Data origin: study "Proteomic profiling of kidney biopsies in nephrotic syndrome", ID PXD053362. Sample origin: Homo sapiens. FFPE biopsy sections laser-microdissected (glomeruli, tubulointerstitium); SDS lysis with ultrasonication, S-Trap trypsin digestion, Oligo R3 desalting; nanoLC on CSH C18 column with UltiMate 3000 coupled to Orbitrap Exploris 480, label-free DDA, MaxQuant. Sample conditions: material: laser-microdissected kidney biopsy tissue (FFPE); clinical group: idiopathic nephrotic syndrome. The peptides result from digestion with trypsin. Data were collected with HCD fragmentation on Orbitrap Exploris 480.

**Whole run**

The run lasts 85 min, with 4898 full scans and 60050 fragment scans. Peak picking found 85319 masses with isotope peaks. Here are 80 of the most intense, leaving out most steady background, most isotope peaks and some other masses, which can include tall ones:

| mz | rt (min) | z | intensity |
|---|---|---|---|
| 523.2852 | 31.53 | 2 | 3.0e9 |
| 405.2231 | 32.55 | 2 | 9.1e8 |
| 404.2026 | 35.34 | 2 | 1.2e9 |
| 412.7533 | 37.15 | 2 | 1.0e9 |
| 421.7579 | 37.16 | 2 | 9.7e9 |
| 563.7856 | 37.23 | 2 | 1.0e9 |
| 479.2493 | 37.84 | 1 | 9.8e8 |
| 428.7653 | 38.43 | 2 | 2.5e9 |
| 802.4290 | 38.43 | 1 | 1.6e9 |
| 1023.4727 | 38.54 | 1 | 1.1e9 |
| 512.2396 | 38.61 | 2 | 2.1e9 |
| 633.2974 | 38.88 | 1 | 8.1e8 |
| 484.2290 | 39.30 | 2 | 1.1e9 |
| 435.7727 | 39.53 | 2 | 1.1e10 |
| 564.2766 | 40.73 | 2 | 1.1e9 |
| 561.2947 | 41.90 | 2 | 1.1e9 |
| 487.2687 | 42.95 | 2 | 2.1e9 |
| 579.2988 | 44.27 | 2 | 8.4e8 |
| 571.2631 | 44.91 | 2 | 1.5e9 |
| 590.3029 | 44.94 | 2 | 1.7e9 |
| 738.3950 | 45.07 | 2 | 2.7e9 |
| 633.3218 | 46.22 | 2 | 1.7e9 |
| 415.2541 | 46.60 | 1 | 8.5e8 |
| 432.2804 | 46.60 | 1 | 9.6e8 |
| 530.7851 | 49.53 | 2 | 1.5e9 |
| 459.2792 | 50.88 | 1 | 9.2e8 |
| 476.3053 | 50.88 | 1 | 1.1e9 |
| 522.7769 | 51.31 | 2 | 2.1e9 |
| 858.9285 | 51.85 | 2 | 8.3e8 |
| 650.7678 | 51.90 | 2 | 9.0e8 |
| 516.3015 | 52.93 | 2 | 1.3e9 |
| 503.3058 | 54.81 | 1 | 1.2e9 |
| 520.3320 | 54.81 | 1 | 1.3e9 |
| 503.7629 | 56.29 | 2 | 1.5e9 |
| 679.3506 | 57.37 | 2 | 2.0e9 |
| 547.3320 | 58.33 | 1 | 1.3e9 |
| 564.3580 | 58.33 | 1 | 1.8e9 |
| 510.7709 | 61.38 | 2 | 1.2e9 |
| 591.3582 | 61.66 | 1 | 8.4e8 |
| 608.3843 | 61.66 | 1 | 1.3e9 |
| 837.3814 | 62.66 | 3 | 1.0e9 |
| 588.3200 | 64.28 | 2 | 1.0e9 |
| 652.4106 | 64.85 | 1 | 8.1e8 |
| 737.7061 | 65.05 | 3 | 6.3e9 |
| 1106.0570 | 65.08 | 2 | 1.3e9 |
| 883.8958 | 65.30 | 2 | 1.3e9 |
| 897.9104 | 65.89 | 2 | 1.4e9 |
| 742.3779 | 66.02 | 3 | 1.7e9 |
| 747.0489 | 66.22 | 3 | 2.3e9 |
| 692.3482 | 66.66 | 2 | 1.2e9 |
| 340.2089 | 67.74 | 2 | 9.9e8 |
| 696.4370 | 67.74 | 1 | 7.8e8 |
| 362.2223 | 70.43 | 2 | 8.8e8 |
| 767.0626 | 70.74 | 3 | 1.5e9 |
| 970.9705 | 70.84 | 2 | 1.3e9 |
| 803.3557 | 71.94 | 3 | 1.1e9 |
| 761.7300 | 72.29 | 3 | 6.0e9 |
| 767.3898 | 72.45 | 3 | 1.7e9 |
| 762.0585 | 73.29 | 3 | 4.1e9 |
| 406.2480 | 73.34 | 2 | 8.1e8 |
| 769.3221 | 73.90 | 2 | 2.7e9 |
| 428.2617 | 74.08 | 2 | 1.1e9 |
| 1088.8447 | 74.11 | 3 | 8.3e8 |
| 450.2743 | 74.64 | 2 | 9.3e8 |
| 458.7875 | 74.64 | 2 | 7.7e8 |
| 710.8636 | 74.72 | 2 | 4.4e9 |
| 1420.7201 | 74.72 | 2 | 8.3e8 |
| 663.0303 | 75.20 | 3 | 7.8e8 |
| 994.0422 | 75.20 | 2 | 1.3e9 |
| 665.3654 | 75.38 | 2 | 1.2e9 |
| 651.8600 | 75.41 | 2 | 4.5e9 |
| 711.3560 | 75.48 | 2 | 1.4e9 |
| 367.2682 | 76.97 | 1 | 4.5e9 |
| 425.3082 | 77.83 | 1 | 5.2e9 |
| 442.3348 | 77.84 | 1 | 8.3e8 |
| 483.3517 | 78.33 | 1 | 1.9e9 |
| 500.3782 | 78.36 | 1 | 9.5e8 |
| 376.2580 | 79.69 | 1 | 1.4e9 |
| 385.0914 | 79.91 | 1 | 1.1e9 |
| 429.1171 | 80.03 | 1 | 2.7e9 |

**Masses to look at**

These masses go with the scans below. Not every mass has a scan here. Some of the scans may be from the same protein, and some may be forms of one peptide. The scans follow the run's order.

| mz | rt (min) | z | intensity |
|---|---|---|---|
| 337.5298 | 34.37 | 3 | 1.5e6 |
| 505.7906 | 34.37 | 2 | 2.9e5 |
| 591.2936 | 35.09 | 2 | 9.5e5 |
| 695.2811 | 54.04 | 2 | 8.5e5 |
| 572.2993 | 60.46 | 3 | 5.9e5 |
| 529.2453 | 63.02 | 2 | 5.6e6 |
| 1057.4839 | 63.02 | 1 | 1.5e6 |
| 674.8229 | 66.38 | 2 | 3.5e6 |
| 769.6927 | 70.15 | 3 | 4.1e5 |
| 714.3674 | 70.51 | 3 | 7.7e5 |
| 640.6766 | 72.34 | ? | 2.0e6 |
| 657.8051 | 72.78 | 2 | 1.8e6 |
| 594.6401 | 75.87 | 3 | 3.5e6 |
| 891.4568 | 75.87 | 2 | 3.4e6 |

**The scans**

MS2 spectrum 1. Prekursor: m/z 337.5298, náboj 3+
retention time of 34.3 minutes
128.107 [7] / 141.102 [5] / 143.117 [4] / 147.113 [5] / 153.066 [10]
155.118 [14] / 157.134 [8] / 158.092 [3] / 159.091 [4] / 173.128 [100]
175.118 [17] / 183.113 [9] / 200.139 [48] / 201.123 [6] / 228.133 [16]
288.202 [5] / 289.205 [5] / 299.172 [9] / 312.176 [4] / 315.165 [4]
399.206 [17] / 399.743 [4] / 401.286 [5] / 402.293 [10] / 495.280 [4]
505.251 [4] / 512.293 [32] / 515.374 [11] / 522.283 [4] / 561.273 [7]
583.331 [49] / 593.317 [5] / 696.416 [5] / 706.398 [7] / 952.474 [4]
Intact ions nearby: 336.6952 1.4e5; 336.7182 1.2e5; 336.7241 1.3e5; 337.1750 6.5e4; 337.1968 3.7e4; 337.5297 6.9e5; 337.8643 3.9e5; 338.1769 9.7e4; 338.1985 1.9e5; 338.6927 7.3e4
Suggested sequence: SINLALSHR (very strong)
Peaks accounted for: 158.092 -> y(1)-NH3; 173.128 -> a(2); 175.118 -> y(1); 183.113 -> b(2)-H2O; 200.139 -> internal IN-CO; 201.123 -> b(2); 228.133 -> internal IN; 299.172 -> internal NLA; 312.176 -> y(2); 315.165 -> b(3); 399.206 -> y(3); 512.293 -> y(4); 583.331 -> y(5); 696.416 -> y(6)

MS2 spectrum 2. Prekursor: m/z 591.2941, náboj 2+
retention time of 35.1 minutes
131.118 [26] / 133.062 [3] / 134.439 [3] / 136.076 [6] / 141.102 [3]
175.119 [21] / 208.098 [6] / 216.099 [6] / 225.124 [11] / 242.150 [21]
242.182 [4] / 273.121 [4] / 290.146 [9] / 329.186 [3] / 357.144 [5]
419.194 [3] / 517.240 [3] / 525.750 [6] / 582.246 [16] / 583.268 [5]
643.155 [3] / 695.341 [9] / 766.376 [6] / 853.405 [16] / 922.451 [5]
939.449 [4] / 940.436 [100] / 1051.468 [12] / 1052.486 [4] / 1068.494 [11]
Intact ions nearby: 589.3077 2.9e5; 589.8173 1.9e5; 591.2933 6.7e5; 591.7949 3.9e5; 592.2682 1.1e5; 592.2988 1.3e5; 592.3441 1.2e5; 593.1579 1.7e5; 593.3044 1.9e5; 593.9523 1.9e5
Suggested sequence: IQSSALYEDR (very strong)
Peaks accounted for: 136.076 -> Imm-Y; 175.119 -> y(1); 216.099 -> internal QS; 225.124 -> b(2)-NH3; 242.150 -> b(2); 273.121 -> y(2)-NH3; 290.146 -> y(2); 329.186 -> b(3); 419.194 -> y(3); 525.750 -> y(9)-H2O^2; 582.246 -> y(4); 695.341 -> y(5); 766.376 -> y(6); 853.405 -> y(7); 940.436 -> y(8); 1051.468 -> y(9)-NH3; 1068.494 -> y(9)

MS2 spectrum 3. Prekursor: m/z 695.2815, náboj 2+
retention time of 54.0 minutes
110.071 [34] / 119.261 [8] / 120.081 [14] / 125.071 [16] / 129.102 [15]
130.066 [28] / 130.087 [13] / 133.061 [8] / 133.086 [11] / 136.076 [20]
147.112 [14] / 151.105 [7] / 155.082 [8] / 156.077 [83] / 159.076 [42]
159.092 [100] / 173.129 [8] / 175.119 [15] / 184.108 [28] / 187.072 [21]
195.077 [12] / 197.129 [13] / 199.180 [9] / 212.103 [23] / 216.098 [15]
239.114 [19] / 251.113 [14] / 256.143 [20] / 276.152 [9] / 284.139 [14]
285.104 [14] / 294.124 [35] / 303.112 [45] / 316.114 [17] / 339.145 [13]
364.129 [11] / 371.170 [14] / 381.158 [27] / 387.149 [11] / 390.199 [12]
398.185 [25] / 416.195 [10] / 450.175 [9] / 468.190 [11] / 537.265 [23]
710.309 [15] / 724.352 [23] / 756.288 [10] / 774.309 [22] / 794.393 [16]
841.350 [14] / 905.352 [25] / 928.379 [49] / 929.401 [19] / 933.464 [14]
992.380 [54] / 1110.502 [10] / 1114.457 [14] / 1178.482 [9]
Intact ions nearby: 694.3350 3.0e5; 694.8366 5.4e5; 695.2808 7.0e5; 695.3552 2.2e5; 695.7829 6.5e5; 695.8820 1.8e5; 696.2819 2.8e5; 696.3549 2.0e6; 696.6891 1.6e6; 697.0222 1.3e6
Suggested sequence: NPWSMDENLM[Oxidation]H (very strong)
Peaks accounted for: 110.071 -> Imm-H; 156.077 -> y(1); 159.092 -> Imm-W; 184.108 -> a(2); 195.077 -> b(2)-NH3; 212.103 -> b(2); 239.114 -> y(2)-CH4SO; 256.143 -> internal PW-CO; 284.139 -> internal PW; 285.104 -> y(2)-H2O; 303.112 -> y(2); 371.170 -> internal PWS; 381.158 -> b(3)-NH3; 398.185 -> b(3); 416.195 -> y(3); 468.190 -> b(4)-NH3; 710.309 -> y(6)-CH4SO; 756.288 -> y(6)-H2O; 774.309 -> y(6); 841.350 -> y(7)-CH4SO; 905.352 -> y(7); 928.379 -> y(8)-CH4SO; 992.380 -> y(8); 1114.457 -> y(9)-CH4SO

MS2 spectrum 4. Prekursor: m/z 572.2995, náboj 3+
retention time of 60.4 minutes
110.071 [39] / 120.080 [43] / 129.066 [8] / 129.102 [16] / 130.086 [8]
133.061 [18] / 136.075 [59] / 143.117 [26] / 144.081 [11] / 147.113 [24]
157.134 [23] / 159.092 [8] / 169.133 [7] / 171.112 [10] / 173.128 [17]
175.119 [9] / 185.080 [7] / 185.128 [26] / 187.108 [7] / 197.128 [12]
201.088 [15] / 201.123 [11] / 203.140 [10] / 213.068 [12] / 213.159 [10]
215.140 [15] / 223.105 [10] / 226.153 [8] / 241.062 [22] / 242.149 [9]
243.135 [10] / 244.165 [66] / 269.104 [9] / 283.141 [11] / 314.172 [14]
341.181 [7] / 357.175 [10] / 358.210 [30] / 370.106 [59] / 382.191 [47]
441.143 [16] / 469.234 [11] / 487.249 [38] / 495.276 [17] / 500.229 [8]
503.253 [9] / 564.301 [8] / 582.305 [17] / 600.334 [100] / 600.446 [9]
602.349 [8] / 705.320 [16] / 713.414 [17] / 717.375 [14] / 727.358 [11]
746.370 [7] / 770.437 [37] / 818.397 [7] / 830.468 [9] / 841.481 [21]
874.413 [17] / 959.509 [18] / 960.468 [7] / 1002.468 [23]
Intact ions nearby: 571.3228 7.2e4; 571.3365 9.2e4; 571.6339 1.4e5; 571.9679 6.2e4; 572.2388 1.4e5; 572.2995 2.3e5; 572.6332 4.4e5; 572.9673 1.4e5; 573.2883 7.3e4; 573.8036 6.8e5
Suggested sequence: LMHISYEAGILENPK (very strong)
Peaks accounted for: 110.071 -> Imm-H; 129.066 -> internal AG; 129.102 -> y(1)-H2O; 130.086 -> y(1)-NH3; 136.075 -> Imm-Y; 143.117 -> internal GI-CO; 147.113 -> y(1); 171.112 -> internal GI; 173.128 -> internal IS-CO; 201.088 -> internal EA; 201.123 -> internal IS; 215.140 -> internal LE-CO; 226.153 -> y(2)-H2O; 242.149 -> internal AGI; 243.135 -> internal LE; 244.165 -> y(2); 269.104 -> internal MH; 341.181 -> y(3)-NH3; 357.175 -> internal LEN; 358.210 -> y(3); 382.191 -> b(3); 469.234 -> y(4)-H2O; 487.249 -> y(4); 495.276 -> b(4); 564.301 -> b(5)-H2O; 582.305 -> b(5); 600.334 -> y(5); 713.414 -> y(6); 727.358 -> b(6)-H2O; 770.437 -> y(7); 841.481 -> y(8); 874.413 -> b(7); 1002.468 -> b(9)

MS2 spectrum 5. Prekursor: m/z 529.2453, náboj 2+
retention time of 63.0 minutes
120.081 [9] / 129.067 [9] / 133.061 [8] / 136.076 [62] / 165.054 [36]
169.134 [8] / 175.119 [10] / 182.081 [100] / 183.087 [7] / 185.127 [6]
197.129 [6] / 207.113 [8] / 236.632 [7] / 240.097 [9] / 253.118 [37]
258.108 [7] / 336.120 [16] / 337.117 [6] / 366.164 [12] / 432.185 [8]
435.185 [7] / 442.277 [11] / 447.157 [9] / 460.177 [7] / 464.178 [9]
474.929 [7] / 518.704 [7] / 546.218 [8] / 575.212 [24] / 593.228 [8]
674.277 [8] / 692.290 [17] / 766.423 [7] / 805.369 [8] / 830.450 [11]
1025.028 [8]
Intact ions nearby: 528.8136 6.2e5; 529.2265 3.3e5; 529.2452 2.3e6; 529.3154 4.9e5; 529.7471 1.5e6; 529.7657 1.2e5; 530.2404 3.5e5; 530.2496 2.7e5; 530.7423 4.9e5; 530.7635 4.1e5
Suggested sequence: EQGYDVIAY (very strong)
Peaks accounted for: 136.076 -> Imm-Y; 182.081 -> y(1); 185.127 -> internal IA; 240.097 -> b(2)-H2O; 253.118 -> y(2); 258.108 -> b(2); 336.120 -> internal GYD; 435.185 -> internal GYDV; 460.177 -> b(4)-H2O; 464.178 -> internal QGYD; 575.212 -> b(5)-H2O; 593.228 -> b(5); 674.277 -> b(6)-H2O; 692.290 -> b(6); 805.369 -> b(7)

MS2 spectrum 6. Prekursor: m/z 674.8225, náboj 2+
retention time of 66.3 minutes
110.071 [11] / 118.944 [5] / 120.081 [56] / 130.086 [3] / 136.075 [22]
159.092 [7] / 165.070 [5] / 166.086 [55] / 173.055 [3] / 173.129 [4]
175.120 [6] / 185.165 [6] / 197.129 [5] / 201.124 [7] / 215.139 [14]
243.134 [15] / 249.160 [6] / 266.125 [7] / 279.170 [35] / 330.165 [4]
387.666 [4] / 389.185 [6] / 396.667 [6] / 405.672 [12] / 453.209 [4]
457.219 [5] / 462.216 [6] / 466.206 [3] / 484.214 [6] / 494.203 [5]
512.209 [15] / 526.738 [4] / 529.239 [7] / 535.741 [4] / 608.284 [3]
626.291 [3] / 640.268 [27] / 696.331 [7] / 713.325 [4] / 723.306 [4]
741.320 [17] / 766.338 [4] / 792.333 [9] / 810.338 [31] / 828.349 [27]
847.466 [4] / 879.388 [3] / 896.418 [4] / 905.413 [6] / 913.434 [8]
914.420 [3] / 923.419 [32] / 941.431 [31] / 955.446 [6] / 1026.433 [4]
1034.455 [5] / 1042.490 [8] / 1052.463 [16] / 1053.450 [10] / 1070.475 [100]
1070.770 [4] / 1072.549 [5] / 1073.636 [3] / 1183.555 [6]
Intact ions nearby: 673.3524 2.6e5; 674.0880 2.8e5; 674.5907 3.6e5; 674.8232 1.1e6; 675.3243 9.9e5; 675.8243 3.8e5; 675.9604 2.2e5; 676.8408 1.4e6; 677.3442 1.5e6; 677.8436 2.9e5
Suggested sequence: DGTTHQTSLELF (very strong)
Peaks accounted for: 110.071 -> Imm-H; 120.081 -> Imm-F; 166.086 -> y(1); 173.055 -> b(2); 173.129 -> internal SL-CO; 201.124 -> internal SL; 215.139 -> internal LE-CO; 243.134 -> internal LE; 266.125 -> internal HQ; 279.170 -> y(2); 330.165 -> internal SLE; 405.672 -> b(8)-H2O^2; 462.216 -> b(9)-H2O^2; 484.214 -> a(5); 494.203 -> b(5)-H2O; 512.209 -> b(5); 526.738 -> b(10)-H2O^2; 535.741 -> b(10)^2; 640.268 -> b(6); 713.325 -> a(7); 723.306 -> b(7)-H2O; 741.320 -> b(7); 810.338 -> b(8)-H2O; 828.349 -> b(8); 913.434 -> a(9); 923.419 -> b(9)-H2O; 941.431 -> b(9); 1052.463 -> b(10)-H2O; 1053.450 -> b(10)-NH3; 1070.475 -> b(10); 1183.555 -> b(11)

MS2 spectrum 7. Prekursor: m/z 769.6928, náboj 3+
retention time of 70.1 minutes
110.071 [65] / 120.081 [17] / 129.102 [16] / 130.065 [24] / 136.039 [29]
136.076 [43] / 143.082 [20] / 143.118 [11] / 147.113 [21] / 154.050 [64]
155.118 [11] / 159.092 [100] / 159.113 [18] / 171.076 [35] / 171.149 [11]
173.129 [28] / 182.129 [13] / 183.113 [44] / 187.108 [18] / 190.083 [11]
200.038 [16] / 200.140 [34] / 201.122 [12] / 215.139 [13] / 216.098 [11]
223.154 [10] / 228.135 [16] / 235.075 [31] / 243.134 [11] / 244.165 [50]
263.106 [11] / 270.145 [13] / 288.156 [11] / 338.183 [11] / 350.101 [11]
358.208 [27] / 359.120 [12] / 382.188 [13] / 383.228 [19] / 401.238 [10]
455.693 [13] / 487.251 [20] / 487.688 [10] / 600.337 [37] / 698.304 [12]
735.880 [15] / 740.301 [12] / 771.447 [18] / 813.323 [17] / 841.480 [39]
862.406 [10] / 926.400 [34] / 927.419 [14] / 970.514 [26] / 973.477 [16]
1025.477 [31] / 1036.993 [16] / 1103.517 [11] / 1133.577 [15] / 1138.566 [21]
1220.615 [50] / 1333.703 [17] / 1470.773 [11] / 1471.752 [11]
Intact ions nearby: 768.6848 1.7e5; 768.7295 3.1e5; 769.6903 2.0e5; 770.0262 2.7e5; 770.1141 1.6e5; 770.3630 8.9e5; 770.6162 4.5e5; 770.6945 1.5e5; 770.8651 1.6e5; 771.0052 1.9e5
Relative to scan 4, the neutral mass is about 592.18 Da heavier. Recurring here: that scan's y(1), y(2), y(3), y(4), y(5) and y(8).
Suggested sequence: SM[Oxidation]DENLMHISYEAGILENPK (very strong)
Peaks accounted for: 110.071 -> Imm-H; 129.102 -> y(1)-H2O; 136.076 -> Imm-Y; 147.113 -> y(1); 171.076 -> b(2)-CH4SO; 235.075 -> b(2); 244.165 -> y(2); 338.183 -> internal HIS; 350.101 -> b(3); 358.208 -> y(3); 359.120 -> internal DEN; 382.188 -> internal LMH; 487.251 -> y(4); 487.688 -> b(8)^2; 600.337 -> y(5); 735.880 -> y(13)^2; 841.480 -> y(8); 970.514 -> y(9); 1036.993 -> y(18)^2; 1133.577 -> y(10); 1220.615 -> y(11); 1333.703 -> y(12); 1470.773 -> y(13)

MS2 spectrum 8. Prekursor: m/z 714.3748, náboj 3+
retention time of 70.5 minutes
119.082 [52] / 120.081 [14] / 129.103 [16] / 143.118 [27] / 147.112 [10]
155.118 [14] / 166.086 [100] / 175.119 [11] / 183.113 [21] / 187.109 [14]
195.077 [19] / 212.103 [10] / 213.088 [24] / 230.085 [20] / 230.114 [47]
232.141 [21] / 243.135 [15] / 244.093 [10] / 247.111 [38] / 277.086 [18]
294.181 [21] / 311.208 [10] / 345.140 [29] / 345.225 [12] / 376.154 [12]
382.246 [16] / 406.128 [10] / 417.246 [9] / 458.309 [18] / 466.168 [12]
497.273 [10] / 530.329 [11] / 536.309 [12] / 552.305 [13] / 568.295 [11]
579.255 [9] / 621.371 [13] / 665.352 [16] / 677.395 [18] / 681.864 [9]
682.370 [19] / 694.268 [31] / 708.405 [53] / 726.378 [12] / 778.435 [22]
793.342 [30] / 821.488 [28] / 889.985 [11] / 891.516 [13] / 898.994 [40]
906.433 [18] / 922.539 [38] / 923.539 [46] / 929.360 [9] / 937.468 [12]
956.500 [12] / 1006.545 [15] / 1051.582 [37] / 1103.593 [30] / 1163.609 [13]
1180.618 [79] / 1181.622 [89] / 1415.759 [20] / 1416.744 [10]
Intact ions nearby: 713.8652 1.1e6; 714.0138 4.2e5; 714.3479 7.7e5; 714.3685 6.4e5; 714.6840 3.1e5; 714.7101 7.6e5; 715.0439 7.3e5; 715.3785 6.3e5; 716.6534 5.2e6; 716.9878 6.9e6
Suggested sequence: TQDPAK[Methyl]APNTPDILEIEFK (strong)
Peaks accounted for: 120.081 -> Imm-F; 129.103 -> y(1)-H2O; 147.112 -> y(1); 212.103 -> b(2)-H2O; 213.088 -> b(2)-NH3; 230.114 -> b(2); 294.181 -> y(2); 311.208 -> internal PAK[Methyl]; 345.140 -> b(3); 382.246 -> internal PAK[Methyl]A; 536.309 -> y(4); 552.305 -> y(9)^2; 568.295 -> b(11)^2; 665.352 -> y(5); 726.378 -> b(7); 778.435 -> y(6); 889.985 -> y(16)-H2O^2; 891.516 -> y(7); 898.994 -> y(16)^2; 937.468 -> b(9); 956.500 -> y(17)^2; 1006.545 -> y(8); 1103.593 -> y(9); 1415.759 -> y(12)

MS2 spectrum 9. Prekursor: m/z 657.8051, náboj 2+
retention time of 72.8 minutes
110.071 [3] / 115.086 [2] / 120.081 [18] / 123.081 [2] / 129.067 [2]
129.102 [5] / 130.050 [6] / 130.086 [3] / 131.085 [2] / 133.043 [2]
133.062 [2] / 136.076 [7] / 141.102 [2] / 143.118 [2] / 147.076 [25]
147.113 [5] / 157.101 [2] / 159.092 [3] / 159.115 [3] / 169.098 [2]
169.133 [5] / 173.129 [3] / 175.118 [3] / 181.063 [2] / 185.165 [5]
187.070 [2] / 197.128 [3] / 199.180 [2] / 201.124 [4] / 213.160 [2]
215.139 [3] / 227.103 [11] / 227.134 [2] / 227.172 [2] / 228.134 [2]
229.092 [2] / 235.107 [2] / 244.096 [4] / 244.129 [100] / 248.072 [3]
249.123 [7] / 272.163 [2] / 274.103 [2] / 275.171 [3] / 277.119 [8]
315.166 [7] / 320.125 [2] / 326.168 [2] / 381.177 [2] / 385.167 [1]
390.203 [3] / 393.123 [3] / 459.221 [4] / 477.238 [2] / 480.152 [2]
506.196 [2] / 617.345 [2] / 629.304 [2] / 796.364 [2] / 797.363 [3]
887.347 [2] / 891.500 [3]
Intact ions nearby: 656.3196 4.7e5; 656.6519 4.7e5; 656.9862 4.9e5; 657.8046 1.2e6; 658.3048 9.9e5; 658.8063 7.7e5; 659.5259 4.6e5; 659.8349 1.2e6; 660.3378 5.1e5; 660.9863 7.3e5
Suggested sequence: FELSC[Carbamidomethyl]YSLAPQ (very strong)
Peaks accounted for: 120.081 -> Imm-F; 129.067 -> y(1)-H2O; 130.050 -> y(1)-NH3; 133.043 -> Imm-C(cam); 136.076 -> Imm-Y; 141.102 -> internal AP-CO; 147.076 -> y(1); 169.098 -> internal AP; 173.129 -> internal LS-CO; 201.124 -> internal LS; 227.103 -> y(2)-NH3; 244.129 -> y(2); 248.072 -> internal SC[Carbamidomethyl]; 249.123 -> a(2); 277.119 -> b(2); 315.166 -> y(3); 390.203 -> b(3); 459.221 -> b(4)-H2O; 477.238 -> b(4)

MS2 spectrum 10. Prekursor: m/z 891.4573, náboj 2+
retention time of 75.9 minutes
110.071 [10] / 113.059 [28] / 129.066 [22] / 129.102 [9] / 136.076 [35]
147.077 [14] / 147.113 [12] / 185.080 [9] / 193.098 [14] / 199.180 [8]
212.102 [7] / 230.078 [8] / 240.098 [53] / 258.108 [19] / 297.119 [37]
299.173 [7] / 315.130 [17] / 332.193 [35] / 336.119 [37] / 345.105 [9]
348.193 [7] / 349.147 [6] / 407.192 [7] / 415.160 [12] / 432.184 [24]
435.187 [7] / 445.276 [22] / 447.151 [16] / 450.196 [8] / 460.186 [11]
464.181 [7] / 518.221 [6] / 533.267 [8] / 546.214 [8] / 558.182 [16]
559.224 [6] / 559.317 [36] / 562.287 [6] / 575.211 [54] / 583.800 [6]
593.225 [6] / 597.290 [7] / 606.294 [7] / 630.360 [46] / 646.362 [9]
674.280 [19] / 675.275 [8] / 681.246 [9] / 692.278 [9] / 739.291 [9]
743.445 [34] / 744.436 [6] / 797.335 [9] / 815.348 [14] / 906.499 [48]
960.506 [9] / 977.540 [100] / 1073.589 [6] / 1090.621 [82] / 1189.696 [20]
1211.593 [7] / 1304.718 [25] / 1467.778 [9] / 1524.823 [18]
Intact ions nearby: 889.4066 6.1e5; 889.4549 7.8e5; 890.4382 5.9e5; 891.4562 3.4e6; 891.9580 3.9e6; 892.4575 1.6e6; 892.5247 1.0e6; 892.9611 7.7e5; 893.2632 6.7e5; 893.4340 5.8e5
Against scan 5, the neutral mass is about 724.42 Da heavier. Shared peaks include that scan's b(2), b(5) and b(6). Moved by the same mass: that scan's y(1) to 906.499 (y(8) here), y(2) to 977.540 (y(9) here).
Suggested sequence: EQGYDVIAYLANIGQK (very strong)
Peaks accounted for: 129.102 -> y(1)-H2O; 136.076 -> Imm-Y; 147.113 -> y(1); 240.098 -> b(2)-H2O; 258.108 -> b(2); 297.119 -> b(3)-H2O; 299.173 -> internal LAN; 315.130 -> b(3); 332.193 -> y(3); 336.119 -> internal GYD; 348.193 -> internal IAY; 349.147 -> internal QGY; 435.187 -> internal GYDV; 445.276 -> y(4); 460.186 -> b(4)-H2O; 559.317 -> y(5); 575.211 -> b(5)-H2O; 593.225 -> b(5); 630.360 -> y(6); 674.280 -> b(6)-H2O; 675.275 -> b(6)-NH3; 692.278 -> b(6); 743.445 -> y(7); 906.499 -> y(8); 960.506 -> y(9)-NH3; 977.540 -> y(9); 1073.589 -> y(10)-NH3; 1090.621 -> y(10); 1189.696 -> y(11); 1304.718 -> y(12); 1467.778 -> y(13); 1524.823 -> y(14)

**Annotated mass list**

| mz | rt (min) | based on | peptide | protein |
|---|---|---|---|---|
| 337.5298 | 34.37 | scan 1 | SINLALSHR | KMO |
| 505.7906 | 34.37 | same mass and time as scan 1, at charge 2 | SINLALSHR | KMO |
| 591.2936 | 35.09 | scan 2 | IQSSALYEDR | ASS1 |
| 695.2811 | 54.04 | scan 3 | NPWSMDENLM[Oxidation]H | ASS1 |
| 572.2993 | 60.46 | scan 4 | LMHISYEAGILENPK | ASS1 |
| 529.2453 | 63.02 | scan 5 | EQGYDVIAY | ASS1 |
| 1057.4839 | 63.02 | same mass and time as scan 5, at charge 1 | EQGYDVIAY | ASS1 |
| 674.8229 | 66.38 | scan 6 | DGTTHQTSLELF | ASS1 |
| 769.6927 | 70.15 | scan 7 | SM[Oxidation]DENLMHISYEAGILENPK | ASS1 |
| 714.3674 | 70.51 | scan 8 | TQDPAK[Methyl]APNTPDILEIEFK | ASS1 |
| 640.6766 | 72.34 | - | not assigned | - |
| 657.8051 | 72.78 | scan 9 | FELSC[Carbamidomethyl]YSLAPQ | ASS1 |
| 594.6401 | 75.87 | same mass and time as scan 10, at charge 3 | EQGYDVIAYLANIGQK | ASS1 |
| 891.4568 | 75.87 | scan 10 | EQGYDVIAYLANIGQK | ASS1 |

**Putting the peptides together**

- Scans 2, 3, 4, 5, 6, 7, 8, 9 and 10: 9 peptides of Argininosuccinate synthase (ASS1, P00966). These scans cover residues 26-41, 77-86, 128-138, 177-199, 210-228 and 240-251 of its 412 residues.